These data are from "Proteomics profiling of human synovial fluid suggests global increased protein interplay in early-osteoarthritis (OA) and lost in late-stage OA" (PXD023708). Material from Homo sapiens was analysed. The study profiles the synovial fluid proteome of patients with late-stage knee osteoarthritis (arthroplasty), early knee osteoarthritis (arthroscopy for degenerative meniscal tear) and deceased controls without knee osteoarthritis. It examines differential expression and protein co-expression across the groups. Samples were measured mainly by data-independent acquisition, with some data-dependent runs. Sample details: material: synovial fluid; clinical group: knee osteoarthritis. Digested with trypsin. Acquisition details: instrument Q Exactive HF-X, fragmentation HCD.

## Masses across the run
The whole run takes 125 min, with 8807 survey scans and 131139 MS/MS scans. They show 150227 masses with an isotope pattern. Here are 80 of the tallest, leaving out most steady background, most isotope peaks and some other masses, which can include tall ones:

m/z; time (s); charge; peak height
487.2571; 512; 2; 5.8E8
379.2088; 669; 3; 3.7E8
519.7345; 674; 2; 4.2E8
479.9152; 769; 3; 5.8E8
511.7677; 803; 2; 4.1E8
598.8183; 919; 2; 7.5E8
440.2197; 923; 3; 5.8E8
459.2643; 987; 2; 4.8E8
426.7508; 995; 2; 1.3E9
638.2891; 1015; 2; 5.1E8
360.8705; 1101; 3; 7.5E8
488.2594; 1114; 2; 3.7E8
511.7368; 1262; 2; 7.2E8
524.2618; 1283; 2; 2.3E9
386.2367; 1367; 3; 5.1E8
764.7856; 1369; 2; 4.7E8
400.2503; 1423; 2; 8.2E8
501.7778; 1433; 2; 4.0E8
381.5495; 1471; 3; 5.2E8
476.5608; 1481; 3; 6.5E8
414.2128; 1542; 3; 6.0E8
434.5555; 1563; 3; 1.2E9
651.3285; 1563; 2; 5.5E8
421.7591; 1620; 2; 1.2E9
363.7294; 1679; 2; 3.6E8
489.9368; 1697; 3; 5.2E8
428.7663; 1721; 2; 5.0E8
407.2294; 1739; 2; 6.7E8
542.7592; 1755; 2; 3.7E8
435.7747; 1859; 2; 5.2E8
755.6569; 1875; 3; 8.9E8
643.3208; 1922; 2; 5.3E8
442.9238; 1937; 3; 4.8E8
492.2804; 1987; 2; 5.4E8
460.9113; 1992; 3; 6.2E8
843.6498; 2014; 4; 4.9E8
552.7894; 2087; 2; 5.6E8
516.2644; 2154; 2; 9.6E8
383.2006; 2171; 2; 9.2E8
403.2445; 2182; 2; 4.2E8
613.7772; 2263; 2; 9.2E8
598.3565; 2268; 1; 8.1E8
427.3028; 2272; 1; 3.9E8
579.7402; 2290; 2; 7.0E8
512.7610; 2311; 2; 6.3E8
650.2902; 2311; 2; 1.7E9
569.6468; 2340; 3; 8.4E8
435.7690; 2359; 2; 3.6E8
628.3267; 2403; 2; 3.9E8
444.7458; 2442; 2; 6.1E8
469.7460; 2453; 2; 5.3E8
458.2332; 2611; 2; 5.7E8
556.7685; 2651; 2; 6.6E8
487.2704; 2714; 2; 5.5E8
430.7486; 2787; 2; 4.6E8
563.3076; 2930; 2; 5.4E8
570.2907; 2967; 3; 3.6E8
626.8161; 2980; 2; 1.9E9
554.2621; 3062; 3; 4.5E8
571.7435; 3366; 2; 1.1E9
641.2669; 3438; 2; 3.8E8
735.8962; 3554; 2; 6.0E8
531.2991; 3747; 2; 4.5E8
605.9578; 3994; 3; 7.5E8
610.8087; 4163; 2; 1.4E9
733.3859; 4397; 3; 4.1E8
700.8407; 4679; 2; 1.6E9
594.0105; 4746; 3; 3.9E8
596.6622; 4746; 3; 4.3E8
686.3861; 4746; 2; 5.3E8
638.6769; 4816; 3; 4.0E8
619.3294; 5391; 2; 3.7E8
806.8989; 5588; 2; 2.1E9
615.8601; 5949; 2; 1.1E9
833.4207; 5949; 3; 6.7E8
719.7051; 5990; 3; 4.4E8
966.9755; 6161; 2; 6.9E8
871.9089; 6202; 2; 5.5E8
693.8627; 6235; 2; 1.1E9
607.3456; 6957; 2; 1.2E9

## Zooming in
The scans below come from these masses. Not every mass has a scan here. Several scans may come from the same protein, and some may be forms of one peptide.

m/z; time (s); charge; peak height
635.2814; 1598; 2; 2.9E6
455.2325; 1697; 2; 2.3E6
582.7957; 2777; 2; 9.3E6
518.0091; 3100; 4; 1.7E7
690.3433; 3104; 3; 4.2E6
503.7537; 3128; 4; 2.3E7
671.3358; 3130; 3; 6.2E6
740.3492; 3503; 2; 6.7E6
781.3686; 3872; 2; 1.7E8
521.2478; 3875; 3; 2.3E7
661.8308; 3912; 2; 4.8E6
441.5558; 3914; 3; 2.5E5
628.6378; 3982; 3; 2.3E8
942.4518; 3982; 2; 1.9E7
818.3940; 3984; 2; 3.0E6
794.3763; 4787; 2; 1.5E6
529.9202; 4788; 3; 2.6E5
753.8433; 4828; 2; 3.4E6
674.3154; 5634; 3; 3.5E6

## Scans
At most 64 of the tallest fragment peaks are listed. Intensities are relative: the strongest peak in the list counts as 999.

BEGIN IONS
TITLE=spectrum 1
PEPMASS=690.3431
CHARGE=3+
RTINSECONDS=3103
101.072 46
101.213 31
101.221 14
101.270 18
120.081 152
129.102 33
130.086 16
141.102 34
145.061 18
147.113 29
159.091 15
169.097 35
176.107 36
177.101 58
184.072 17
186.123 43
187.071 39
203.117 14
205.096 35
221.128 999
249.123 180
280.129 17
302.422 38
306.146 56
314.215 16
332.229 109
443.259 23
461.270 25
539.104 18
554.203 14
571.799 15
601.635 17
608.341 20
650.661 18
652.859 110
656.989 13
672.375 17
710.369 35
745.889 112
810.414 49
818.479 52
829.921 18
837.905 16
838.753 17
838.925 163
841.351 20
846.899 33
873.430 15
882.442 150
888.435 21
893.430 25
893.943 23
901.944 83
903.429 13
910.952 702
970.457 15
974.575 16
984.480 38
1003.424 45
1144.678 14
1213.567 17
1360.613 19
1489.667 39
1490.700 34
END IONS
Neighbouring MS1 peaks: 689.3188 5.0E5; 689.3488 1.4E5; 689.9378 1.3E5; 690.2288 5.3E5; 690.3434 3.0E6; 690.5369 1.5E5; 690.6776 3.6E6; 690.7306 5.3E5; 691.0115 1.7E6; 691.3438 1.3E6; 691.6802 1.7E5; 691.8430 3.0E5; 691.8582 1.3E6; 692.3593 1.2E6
Proposed sequence: TFGSGEADC(cam)GLRPLFEK(cam)K (high, 90%)
Protein: Prothrombin (F2, P00734)
Matched peaks:
ion	m/z
immonium F	120.081
y1-H2O	129.102
y1-NH3	130.086
GS internal	145.061
y1	147.113
FG-CO internal	177.101
GE internal	187.071
FG internal	205.096
a2	221.128
b2	249.123
b3	306.146
y2	332.229
y3-H2O	443.259
y3	461.270
y4	608.341
y10 2+	652.859
PLFEK(cam) internal	672.375
y11 2+	710.369
y12 2+	745.889
y13 2+	810.414
y6	818.479
y14-H2O 2+	829.921
y14 2+	838.925
y15-H2O 2+	873.430
y15 2+	882.442
y16-H2O 2+	901.944
y16 2+	910.952
y7	974.575
y17 2+	984.480
y9	1144.678

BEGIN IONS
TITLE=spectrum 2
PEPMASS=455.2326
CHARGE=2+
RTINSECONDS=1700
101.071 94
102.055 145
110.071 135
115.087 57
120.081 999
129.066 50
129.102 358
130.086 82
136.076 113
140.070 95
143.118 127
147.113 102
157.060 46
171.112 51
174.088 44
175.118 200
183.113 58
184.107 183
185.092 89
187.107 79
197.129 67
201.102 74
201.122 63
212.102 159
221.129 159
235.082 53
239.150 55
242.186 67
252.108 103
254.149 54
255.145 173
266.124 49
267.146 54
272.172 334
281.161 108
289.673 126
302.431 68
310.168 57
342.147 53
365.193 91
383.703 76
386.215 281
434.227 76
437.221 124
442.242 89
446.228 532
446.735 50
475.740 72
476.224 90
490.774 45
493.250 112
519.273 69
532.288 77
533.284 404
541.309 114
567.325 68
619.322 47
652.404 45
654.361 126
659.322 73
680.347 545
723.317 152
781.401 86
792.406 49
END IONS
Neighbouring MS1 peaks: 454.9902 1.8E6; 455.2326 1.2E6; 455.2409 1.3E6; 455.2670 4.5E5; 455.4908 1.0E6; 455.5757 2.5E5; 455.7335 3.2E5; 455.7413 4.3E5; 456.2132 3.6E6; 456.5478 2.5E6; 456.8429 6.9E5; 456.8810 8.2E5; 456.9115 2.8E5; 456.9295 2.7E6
Proposed sequence: QTFFNPR (very high, 99%)
Protein: Prothrombin (F2, P00734)
Matched peaks:
ion	m/z
a1	101.071
immonium F	120.081
y1	175.118
b2-H2O	212.102
y2-NH3	255.145
y4 2+	267.146
y2	272.172
y3	386.215
p-H2O 2+	446.228
y4	533.284
y5	680.347
y6	781.401

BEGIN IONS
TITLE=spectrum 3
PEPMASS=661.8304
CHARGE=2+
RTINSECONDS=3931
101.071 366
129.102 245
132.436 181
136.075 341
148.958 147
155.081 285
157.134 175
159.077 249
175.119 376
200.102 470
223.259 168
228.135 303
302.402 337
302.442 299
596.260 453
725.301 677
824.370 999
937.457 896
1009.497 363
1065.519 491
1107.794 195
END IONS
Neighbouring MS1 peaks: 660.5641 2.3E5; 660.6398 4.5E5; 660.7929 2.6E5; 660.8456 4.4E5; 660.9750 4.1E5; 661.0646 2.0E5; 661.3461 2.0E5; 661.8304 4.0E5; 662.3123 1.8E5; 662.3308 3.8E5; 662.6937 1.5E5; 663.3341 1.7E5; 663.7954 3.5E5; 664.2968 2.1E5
Proposed sequence: SAVQLVENFC(cam)R (very high, 99%)
Protein: Prothrombin (F2, P00734)
Matched peaks:
ion	m/z
immonium Q	101.071
b2	159.077
y1	175.119
VQ internal	228.135
y4	596.260
y5	725.301
y6	824.370
y7	937.457
y8	1065.519

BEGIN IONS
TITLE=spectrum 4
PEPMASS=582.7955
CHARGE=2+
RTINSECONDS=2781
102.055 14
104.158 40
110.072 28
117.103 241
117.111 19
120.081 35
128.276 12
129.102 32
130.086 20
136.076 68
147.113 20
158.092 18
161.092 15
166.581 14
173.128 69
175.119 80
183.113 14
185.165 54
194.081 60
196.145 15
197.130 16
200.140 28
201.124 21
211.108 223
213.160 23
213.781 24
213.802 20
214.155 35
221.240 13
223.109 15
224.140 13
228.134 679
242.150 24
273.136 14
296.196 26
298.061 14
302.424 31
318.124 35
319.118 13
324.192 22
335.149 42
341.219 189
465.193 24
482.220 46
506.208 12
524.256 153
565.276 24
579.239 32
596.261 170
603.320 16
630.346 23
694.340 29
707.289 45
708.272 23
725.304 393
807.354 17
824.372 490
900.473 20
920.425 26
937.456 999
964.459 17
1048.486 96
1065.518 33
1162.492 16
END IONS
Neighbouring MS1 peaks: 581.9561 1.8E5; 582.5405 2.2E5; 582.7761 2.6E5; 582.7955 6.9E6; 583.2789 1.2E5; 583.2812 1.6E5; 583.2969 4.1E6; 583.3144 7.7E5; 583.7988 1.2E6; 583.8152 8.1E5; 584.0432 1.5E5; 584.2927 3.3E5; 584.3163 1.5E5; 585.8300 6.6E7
Compared with scan 3, this peptide measures about 158.07 Da lighter. Recurring here: that scan's y1, y4, y5, y6, y7 and y8.
Proposed sequence: VQLVENFC(cam)R (very high, 99%)
Protein: Prothrombin (F2, P00734)
Matched peaks:
ion	m/z
immonium E	102.055
immonium F	120.081
y1-NH3	158.092
y1	175.119
LV-CO internal	185.165
a2	200.140
b2-NH3	211.108
LV internal	213.160
QL-CO internal	214.155
b2	228.134
QL internal	242.150
y2-NH3	318.124
b3-NH3	324.192
y2	335.149
b3	341.219
y3-NH3	465.193
y3	482.220
y8-H2O 2+	524.256
y4-NH3	579.239
y4	596.261
y5-H2O	707.289
y5-NH3	708.272
y5	725.304
y6	824.372
y7-NH3	920.425
y7	937.456
y8-NH3	1048.486
y8	1065.518

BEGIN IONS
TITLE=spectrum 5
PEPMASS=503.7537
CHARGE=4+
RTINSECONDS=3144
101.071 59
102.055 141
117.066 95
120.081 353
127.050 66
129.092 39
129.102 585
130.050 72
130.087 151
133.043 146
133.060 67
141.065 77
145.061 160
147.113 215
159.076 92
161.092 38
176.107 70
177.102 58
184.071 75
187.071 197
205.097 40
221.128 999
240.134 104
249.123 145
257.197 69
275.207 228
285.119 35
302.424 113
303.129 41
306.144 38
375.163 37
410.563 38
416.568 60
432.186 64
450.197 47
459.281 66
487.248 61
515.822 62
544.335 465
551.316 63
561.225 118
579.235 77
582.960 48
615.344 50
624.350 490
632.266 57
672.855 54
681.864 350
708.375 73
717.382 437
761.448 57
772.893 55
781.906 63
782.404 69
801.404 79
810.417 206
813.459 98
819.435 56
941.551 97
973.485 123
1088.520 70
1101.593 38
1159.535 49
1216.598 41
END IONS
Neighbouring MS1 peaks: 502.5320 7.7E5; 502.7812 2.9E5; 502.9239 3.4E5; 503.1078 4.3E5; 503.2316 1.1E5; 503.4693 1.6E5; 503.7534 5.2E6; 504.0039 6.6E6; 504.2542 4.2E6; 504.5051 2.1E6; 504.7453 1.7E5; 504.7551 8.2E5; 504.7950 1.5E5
Relative to scan 1, the neutral mass is about 57.02 Da lighter. Recurring here: scan 1's b2, b3 and y1. Moved by the same mass, divided by the ion's charge: that scan's y2 to 275.207, y4 to 551.316, y6 to 761.448, y10 2+ to 624.350, y11 2+ to 681.864.
Proposed sequence: TFGSGEADC(cam)GLRPLFEKK (very high, 99%)
Protein: Prothrombin (F2, P00734)
Matched peaks:
ion	m/z
immonium E	102.055
GS-CO internal	117.066
immonium F	120.081
GS-H2O internal	127.050
y1-H2O	129.102
y1-NH3	130.087
immonium C(cam)	133.043
GS internal	145.061
y1	147.113
GE-CO internal	159.076
FG-CO internal	177.102
GE internal	187.071
FG internal	205.097
a2	221.128
b2	249.123
y2-H2O	257.197
y2	275.207
b3	306.144
b4-H2O	375.163
y10 3+	416.568
b5-H2O	432.186
b5	450.197
y7 2+	459.281
y8 2+	515.822
y9 2+	544.335
y4	551.316
b6-H2O	561.225
b6	579.235
y10-H2O 2+	615.344
y10 2+	624.350
b7-H2O	632.266
y11-H2O 2+	672.855
y11 2+	681.864
y12-H2O 2+	708.375
y12 2+	717.382
y6	761.448
y13-H2O 2+	772.893
y13 2+	781.906
y13 2+ isotope	782.404
y14-H2O 2+	801.404
y14 2+	810.417

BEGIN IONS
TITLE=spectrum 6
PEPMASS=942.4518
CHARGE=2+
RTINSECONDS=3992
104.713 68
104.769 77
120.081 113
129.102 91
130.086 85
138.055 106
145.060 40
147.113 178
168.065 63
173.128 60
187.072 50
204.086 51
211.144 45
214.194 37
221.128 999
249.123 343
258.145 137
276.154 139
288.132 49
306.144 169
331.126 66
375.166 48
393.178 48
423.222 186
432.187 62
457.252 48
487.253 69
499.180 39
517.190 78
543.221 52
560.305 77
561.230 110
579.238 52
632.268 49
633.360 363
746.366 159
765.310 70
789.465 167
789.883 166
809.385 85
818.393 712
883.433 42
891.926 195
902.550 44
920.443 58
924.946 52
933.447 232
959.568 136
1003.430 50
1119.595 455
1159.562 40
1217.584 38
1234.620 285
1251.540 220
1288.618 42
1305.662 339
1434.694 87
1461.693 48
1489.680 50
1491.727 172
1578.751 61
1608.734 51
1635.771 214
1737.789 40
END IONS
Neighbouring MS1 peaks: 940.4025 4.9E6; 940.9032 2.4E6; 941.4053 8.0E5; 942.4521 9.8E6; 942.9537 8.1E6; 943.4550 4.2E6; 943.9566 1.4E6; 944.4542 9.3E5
Compared with scan 5, this peptide measures about 128.10 Da lighter. Shared peaks include scan 5's b2, b3, b6 and y1. Shifted by that mass, divided by the ion's charge: that scan's y4 to 423.222 (y3 here), y6 to 633.360 (y5 here), y10 2+ to 560.305 (y9 2+ here), y14 2+ to 746.366 (y13 2+ here).
Proposed sequence: TFGSGEADC(cam)GLRPLFEK (very high, 99%)
Protein: Prothrombin (F2, P00734)
Matched peaks:
ion	m/z
immonium F	120.081
y1-H2O	129.102
y1-NH3	130.086
GS internal	145.060
y1	147.113
GE internal	187.072
PL internal	211.144
a2	221.128
b2	249.123
y2-H2O	258.145
y2	276.154
b3-H2O	288.132
b3	306.144
GSGE internal	331.126
b4-H2O	375.166
b4	393.178
y3	423.222
b5-H2O	432.187
PLFE internal	487.253
y9 2+	560.305
b6-H2O	561.230
b6	579.238
b7-H2O	632.268
y5	633.360
y13 2+	746.366
b8	765.310
y6	789.465
y14 2+	789.883
y15-H2O 2+	809.385
y15 2+	818.393
y16 2+	891.926
y7	902.550
p-H2O 2+	933.447
y8	959.568
y9	1119.595
y10-NH3	1217.584
y10	1234.620
b12	1251.540
y11-NH3	1288.618
y11	1305.662
y12	1434.694
b14	1461.693
y13	1491.727
y14	1578.751
b15	1608.734
y15	1635.771
b16	1737.789

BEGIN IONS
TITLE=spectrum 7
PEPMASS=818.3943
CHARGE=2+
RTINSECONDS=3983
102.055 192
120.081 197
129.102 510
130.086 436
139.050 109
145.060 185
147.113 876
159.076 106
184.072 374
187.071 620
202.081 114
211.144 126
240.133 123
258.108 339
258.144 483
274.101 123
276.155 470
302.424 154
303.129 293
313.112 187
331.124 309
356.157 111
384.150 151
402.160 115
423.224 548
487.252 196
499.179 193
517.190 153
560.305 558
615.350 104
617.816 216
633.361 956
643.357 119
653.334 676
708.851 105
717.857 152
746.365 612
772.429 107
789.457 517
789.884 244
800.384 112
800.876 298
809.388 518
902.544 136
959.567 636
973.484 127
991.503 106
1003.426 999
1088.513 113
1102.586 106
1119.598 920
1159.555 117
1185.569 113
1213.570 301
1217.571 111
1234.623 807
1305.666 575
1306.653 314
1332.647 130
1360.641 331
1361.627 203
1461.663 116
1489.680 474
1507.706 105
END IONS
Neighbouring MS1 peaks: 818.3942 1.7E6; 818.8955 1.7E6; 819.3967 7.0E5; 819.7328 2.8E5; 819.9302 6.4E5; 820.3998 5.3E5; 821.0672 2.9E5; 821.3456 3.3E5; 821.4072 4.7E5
Compared with scan 6, this peptide measures about 248.12 Da lighter. The peaks in common include scan 6's y7, y8, y9, y9 2+, y10, y11, y13 2+ and y14 2+. Moved by the same mass: that scan's b4 to 145.060 (b2 here), b6 to 331.124 (b4 here), b8 to 517.190 (b6 here), b12 to 1003.426 (b10 here), b14 to 1213.570 (b12 here).
Proposed sequence: GSGEADC(cam)GLRPLFEK (very high, 99%)
Protein: Prothrombin (F2, P00734)
Matched peaks:
ion	m/z
immonium E	102.055
immonium F	120.081
y1-H2O	129.102
y1-NH3	130.086
b2	145.060
y1	147.113
GE-CO internal	159.076
b3-H2O	184.072
GE internal	187.071
b3	202.081
PL internal	211.144
GEA internal	258.108
y2-H2O	258.144
SGE internal	274.101
y2	276.155
a4	303.129
b4-H2O	313.112
b4	331.124
b5-H2O	384.150
b5	402.160
y3	423.224
PLFE internal	487.252
b6-H2O	499.179
b6	517.190
y9 2+	560.305
y5-H2O	615.350
y10 2+	617.816
y5	633.361
y11 2+	653.334
y12-H2O 2+	708.851
y12 2+	717.857
y13 2+	746.365
y6-NH3	772.429
y6	789.457
y14 2+	789.884
p-H2O 2+	809.388
y7	902.544
y8	959.567
b10	1003.426
y9	1119.598
a12	1185.569
b12	1213.570
y10	1234.623
y11	1305.666
b13	1360.641
b14	1489.680

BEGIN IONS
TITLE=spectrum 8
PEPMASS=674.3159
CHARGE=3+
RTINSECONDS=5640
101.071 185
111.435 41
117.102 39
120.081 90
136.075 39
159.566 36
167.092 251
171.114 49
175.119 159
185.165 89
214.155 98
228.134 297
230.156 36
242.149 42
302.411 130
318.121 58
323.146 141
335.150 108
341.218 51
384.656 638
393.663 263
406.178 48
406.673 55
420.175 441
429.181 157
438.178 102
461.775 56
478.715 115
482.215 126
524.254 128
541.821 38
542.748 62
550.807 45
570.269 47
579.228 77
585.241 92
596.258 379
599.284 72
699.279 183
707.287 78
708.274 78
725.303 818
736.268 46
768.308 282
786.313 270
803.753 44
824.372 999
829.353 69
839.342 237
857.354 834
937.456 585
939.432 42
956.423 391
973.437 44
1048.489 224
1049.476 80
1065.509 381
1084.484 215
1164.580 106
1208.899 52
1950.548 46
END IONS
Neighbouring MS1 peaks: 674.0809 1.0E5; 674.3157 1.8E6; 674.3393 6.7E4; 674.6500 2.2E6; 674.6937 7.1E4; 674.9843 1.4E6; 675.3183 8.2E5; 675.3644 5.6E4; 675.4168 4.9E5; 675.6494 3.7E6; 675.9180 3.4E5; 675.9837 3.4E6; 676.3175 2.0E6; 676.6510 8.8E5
Compared with scan 3, the neutral mass is about 698.28 Da heavier. Shared peaks include that scan's y1, y4, y5, y6, y7 and y8. Moved by the same mass: that scan's b2 to 857.354 (b7 here).
Proposed sequence: H(cam)QDFNSAVQLVENFC(cam)R (moderate, 70%)
Protein: Prothrombin (F2, P00734), if the peptide is right
Matched peaks:
ion	m/z
immonium Q	101.071
immonium F	120.081
y2-NH3 2+	159.566
a1	167.092
AV internal	171.114
y1	175.119
QL-CO internal	214.155
VQ internal	228.134
QL internal	242.149
y2-NH3	318.121
b2	323.146
y2	335.150
VQL internal	341.218
b6-H2O 2+	384.656
b6 2+	393.663
b7-H2O 2+	420.175
b7 2+	429.181
b3	438.178
b8 2+	478.715
y3	482.215
y8-H2O 2+	524.254
b9 2+	542.748
y4-NH3	579.228
b4	585.241
y4	596.258
b10 2+	599.284
b5	699.279
y5-H2O	707.287
y5-NH3	708.274
y5	725.303
b6-H2O	768.308
b6	786.313
y6	824.372
a7	829.353
b7-H2O	839.342
b7	857.354
y7	937.456
b8	956.423
y8-NH3	1048.489
y8	1065.509
b9	1084.484
y9	1164.580

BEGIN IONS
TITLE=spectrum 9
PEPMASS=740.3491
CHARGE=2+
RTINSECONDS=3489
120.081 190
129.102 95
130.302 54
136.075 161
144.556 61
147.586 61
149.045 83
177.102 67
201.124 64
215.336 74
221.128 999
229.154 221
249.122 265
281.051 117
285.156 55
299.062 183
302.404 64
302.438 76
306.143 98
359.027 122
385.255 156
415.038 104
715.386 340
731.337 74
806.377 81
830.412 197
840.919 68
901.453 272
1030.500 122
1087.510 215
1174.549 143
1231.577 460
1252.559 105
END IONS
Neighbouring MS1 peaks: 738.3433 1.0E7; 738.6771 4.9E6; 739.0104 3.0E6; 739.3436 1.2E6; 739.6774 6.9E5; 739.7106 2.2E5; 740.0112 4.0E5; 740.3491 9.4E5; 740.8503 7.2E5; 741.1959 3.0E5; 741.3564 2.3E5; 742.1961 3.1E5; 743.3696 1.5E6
Compared with scan 6, this peptide measures about 404.21 Da lighter. The peaks in common include scan 6's b2 and b3. Shifted by that mass: that scan's y5 to 229.154 (y2 here), y6 to 385.255 (y3 here), y9 to 715.386 (y6 here), y10 to 830.412 (y7 here), y11 to 901.453 (y8 here).
Proposed sequence: TFGSGEADC(cam)GLRPL (very high, 99%)
Protein: Prothrombin (F2, P00734)
Matched peaks:
ion	m/z
immonium F	120.081
a2	221.128
y2	229.154
b2	249.122
b3	306.143
y3	385.255
y6	715.386
p-H2O 2+	731.337
y7	830.412
y8	901.453
y9	1030.500
y10	1087.510
y11	1174.549
y12	1231.577

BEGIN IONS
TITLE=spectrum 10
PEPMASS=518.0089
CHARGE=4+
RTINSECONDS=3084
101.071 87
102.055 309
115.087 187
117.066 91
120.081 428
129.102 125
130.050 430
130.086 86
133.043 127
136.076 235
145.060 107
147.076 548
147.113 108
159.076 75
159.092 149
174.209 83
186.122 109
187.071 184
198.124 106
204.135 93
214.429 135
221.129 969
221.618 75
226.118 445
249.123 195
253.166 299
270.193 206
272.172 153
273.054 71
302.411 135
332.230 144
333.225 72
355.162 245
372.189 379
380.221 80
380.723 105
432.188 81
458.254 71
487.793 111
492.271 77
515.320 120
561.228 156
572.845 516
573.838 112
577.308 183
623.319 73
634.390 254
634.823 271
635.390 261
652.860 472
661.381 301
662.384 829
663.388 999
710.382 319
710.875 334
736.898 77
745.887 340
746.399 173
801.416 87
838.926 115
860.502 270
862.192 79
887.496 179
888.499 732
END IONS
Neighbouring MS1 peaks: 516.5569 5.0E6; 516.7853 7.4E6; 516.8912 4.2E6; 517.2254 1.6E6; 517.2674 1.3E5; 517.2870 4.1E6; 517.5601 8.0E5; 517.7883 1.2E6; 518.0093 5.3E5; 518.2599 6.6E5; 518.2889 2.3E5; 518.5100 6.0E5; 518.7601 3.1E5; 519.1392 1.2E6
The same neutral mass as scan 1, in a different charge state and at about the same time. Shared peaks include scan 1's b2, y1, y2, y10 2+, y12 2+ and y14 2+.
Proposed sequence: TFGSGEADC(cam)GLRPLFEK(cam)K (moderate, 75%)
Protein: Prothrombin (F2, P00734), if the peptide is right
Matched peaks:
ion	m/z
immonium E	102.055
immonium F	120.081
y1-H2O	129.102
y1-NH3	130.086
immonium C(cam)	133.043
y1	147.113
a2	221.129
b2	249.123
y2	332.230
b5-H2O	432.188
y7 2+	487.793
b6-H2O	561.228
y9 2+	572.845
y10 2+	652.860
y12 2+	745.887
y13-H2O 2+	801.416
y14 2+	838.926

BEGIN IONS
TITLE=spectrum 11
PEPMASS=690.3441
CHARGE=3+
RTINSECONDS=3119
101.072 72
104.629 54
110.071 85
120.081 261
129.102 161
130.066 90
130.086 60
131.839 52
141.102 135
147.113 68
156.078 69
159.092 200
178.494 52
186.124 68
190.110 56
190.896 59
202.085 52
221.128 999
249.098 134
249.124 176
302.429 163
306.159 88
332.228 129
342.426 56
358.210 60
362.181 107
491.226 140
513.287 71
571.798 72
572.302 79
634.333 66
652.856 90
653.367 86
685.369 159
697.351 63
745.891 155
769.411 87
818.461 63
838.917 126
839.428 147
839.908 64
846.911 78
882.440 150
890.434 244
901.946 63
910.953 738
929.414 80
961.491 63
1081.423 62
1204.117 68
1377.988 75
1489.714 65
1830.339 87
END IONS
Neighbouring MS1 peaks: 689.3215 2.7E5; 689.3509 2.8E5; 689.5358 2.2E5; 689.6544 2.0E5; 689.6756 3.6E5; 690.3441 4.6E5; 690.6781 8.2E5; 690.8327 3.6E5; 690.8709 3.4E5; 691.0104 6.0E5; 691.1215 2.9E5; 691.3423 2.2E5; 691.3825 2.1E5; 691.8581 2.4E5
Proposed sequence: TFGSGEADC(cam)GLRPLFEK(cam)K (low, 40%)
Protein: Prothrombin (F2, P00734), if the peptide is right
Matched peaks:
ion	m/z
immonium F	120.081
y1-H2O	129.102
y1-NH3	130.086
y1	147.113
a2	221.128
b2	249.124
y2	332.228
PLF internal	358.210
y10 2+	652.856
y12 2+	745.891
y6	818.461
y14 2+	838.917
y15 2+	882.440
y16-H2O 2+	901.946
y16 2+	910.953

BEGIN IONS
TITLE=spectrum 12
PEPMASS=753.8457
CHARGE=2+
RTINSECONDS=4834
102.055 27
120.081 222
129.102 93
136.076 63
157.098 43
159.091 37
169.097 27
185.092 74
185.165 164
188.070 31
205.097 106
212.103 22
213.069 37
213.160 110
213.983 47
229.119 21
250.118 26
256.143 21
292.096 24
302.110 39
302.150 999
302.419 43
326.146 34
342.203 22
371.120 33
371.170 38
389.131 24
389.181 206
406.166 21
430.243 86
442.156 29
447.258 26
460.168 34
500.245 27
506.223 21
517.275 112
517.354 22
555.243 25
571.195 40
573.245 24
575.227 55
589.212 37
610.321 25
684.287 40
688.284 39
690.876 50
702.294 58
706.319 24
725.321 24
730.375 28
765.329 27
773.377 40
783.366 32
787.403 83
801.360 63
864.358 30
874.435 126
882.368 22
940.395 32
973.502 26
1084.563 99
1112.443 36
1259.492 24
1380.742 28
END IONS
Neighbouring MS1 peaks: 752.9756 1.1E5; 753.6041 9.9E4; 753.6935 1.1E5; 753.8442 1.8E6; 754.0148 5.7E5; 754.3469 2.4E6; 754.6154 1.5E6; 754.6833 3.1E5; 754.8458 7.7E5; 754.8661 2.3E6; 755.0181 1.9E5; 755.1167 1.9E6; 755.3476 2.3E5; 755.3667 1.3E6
Proposed sequence: IVEGSDAEIGM(ox)SPW (moderate, 70%)
Protein: Prothrombin (F2, P00734), if the peptide is right
Matched peaks:
ion	m/z
immonium E	102.055
SP-CO internal	157.098
immonium W	159.091
SP internal	185.092
a2	185.165
y1	205.097
b2	213.160
VE internal	229.119
GM(ox)S internal	292.096
y2	302.150
b3	342.203
y3-H2O	371.170
EGSD internal	389.131
y3	389.181
y5-H2O	575.227
y6	706.319
b8	801.360

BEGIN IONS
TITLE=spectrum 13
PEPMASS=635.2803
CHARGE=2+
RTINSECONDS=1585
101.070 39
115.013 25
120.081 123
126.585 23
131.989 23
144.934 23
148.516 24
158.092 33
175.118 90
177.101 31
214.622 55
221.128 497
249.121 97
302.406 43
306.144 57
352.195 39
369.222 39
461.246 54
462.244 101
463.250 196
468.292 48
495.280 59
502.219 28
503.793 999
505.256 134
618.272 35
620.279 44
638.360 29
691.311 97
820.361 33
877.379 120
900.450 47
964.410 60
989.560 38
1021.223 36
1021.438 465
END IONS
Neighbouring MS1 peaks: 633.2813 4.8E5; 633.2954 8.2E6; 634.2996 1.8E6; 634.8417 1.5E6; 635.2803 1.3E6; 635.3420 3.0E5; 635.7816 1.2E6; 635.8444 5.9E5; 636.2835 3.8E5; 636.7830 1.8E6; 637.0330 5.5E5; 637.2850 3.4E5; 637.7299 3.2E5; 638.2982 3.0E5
Relative to scan 9, the neutral mass is about 210.14 Da lighter. Shared peaks include scan 9's b2 and b3. Shifted by that mass: that scan's y3 to 175.118 (y1 here), y6 to 505.256 (y4 here), y7 to 620.279 (y5 here), y8 to 691.311 (y6 here), y9 to 820.361 (y7 here).
Proposed sequence: TFGSGEADC(cam)GLR (very high, 99%)
Protein: Prothrombin (F2, P00734)
Matched peaks:
ion	m/z
immonium F	120.081
y1-NH3	158.092
y1	175.118
a2	221.128
b2	249.121
b3	306.144
y10-H2O 2+	502.219
y4	505.256
y5	620.279
y6	691.311
y7	820.361
y8	877.379
y9	964.410
y10	1021.438

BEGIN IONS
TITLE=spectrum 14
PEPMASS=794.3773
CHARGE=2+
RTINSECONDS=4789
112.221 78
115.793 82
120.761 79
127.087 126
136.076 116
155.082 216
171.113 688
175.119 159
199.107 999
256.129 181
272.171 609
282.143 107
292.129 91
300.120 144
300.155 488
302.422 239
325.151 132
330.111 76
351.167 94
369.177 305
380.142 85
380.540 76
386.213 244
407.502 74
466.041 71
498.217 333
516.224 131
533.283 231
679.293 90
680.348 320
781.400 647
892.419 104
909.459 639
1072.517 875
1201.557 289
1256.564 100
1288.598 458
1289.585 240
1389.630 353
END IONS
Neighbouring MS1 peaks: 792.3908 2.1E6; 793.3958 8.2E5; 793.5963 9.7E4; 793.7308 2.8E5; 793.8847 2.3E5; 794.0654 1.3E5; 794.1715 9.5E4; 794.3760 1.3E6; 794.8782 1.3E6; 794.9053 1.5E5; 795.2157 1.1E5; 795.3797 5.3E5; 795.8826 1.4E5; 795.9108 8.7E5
Relative to scan 2, this peptide measures about 678.29 Da heavier. The peaks in common include scan 2's y1, y2, y3, y4, y5 and y6.
Proposed sequence: (+26)-TATSEYQTFFNPR (high, 85%)
Protein: Prothrombin (F2, P00734)
Matched peaks:
ion	m/z
immonium Y	136.076
a2	171.113
y1	175.119
b2	199.107
y2	272.171
b3-H2O	282.143
YQ internal	292.129
b3	300.155
b4-H2O	369.177
SEY internal	380.142
y3	386.213
b5-H2O	498.217
b5	516.224
y4	533.283
b6	679.293
y5	680.348
y6	781.400
y7-NH3	892.419
y7	909.459
y8	1072.517
y9	1201.557
y10	1288.598
y11	1389.630

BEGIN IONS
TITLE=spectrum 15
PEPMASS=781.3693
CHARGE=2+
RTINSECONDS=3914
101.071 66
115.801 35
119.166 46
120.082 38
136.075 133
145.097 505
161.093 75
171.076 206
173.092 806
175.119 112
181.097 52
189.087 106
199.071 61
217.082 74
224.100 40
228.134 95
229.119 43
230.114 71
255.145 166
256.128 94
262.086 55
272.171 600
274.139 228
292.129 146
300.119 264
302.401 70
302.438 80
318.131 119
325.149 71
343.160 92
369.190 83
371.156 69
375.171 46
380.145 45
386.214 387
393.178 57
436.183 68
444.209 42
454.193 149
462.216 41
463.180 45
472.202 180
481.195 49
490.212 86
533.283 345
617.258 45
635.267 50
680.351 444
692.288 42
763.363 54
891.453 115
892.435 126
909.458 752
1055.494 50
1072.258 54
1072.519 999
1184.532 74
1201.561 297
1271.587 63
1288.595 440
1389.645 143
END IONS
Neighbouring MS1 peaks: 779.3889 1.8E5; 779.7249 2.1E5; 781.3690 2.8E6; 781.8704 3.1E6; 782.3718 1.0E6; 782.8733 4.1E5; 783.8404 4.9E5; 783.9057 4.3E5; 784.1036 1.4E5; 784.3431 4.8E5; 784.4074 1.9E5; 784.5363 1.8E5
Compared with scan 14, this peptide measures about 26.02 Da lighter. Shared peaks include that scan's y3, y4, y5, y7, y8, y9, y10 and y11. Shifted by that mass: that scan's b2 to 173.092, b3 to 274.139, b5 to 490.212.
Proposed sequence: TATSEYQTFFNPR (very high, 99%)
Protein: Prothrombin (F2, P00734)
Matched peaks:
ion	m/z
immonium Q	101.071
immonium F	120.082
immonium Y	136.075
a2	145.097
TS-CO internal	161.093
TS-H2O internal	171.076
b2	173.092
y1	175.119
TS internal	189.087
SE-H2O internal	199.071
SE internal	217.082
QT internal	230.114
y2-NH3	255.145
b3-H2O	256.128
y2	272.171
b3	274.139
YQ internal	292.129
TSE-H2O internal	300.119
TSE internal	318.131
b4-H2O	343.160
y3-NH3	369.190
SEY internal	380.145
y3	386.214
YQT internal	393.178
a5	462.216
b5-H2O	472.202
TSEY internal	481.195
b5	490.212
y4	533.283
b6-H2O	635.267
y5	680.351
y7-H2O	891.453
y7-NH3	892.435
y7	909.458
y8-NH3	1055.494
y8	1072.519
y9-NH3	1184.532
y9	1201.561
y10	1288.595
y11	1389.645

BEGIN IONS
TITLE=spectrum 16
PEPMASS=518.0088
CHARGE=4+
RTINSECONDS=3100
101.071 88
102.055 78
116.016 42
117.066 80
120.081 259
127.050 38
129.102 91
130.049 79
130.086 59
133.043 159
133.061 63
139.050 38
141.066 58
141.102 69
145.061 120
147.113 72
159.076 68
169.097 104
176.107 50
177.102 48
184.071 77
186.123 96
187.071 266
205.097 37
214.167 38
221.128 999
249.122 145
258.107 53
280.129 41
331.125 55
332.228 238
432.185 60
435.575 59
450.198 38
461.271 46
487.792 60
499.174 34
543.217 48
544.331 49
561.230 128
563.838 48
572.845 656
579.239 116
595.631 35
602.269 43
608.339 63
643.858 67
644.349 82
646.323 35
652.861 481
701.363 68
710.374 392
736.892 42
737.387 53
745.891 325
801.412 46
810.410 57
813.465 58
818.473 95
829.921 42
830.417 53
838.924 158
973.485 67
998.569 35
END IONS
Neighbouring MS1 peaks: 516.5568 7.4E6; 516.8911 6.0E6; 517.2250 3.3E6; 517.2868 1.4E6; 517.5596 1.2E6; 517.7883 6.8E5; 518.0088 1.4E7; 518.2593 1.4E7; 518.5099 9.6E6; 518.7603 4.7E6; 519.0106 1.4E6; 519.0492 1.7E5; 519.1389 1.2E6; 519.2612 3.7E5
The same neutral mass as scan 1, in a different charge state and at about the same time. The peaks in common include scan 1's y3, y4, y6, y10 2+, y11 2+, y12 2+, y13 2+ and y14 2+.
Proposed sequence: TFGSGEADC(cam)GLRPLFEK(cam)K (high, 90%)
Protein: Prothrombin (F2, P00734)
Matched peaks:
ion	m/z
immonium E	102.055
GS-CO internal	117.066
immonium F	120.081
GS-H2O internal	127.050
y1-H2O	129.102
y1-NH3	130.086
immonium C(cam)	133.043
GS internal	145.061
y1	147.113
GE-CO internal	159.076
FG-CO internal	177.102
GE internal	187.071
FG internal	205.097
a2	221.128
b2	249.122
GEA internal	258.107
GSGE internal	331.125
y2	332.228
b5-H2O	432.185
y10 3+	435.575
b5	450.198
y3	461.271
y7 2+	487.792
y8 2+	544.331
b6-H2O	561.230
y9-H2O 2+	563.838
y9 2+	572.845
b6	579.239
y4	608.339
y10-H2O 2+	643.858
y10-NH3 2+	644.349
y10 2+	652.861
y11-H2O 2+	701.363
y11 2+	710.374
y12-H2O 2+	736.892
y12-H2O 2+ isotope	737.387
y12 2+	745.891
y13-H2O 2+	801.412
y13 2+	810.410
y6	818.473
y14-H2O 2+	829.921
y14-NH3 2+	830.417
y14 2+	838.924

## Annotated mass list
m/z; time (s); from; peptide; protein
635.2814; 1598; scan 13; TFGSGEADC(cam)GLR; F2
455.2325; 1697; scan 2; QTFFNPR; F2
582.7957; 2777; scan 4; VQLVENFC(cam)R; F2
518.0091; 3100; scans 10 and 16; TFGSGEADC(cam)GLRPLFEK(cam)K; F2
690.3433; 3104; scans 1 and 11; TFGSGEADC(cam)GLRPLFEK(cam)K; F2
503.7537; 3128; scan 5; TFGSGEADC(cam)GLRPLFEKK; F2
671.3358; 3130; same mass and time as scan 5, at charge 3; TFGSGEADC(cam)GLRPLFEKK; F2
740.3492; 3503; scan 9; TFGSGEADC(cam)GLRPL; F2
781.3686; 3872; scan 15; TATSEYQTFFNPR; F2
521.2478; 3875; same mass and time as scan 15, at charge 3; TATSEYQTFFNPR; F2
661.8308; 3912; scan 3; SAVQLVENFC(cam)R; F2
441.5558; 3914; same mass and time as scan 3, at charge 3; SAVQLVENFC(cam)R; F2
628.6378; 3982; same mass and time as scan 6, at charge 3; TFGSGEADC(cam)GLRPLFEK; F2
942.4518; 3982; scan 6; TFGSGEADC(cam)GLRPLFEK; F2
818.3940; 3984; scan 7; GSGEADC(cam)GLRPLFEK; F2
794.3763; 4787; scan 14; (+26)-TATSEYQTFFNPR; F2
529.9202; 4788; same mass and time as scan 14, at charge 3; (+26)-TATSEYQTFFNPR; F2
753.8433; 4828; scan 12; IVEGSDAEIGM(ox)SPW (uncertain); F2, if the peptide is right
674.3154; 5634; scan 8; H(cam)QDFNSAVQLVENFC(cam)R (uncertain); F2, if the peptide is right

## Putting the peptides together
- Scans 1, 2, 3, 4, 5, 6, 7, 9, 13, 14, 15 and 16: 9 peptides of Prothrombin (F2, P00734). These scans cover residues 253-263 and 315-345 of its 622 residues. Scans 8, 10, 11 and 12 may belong here too.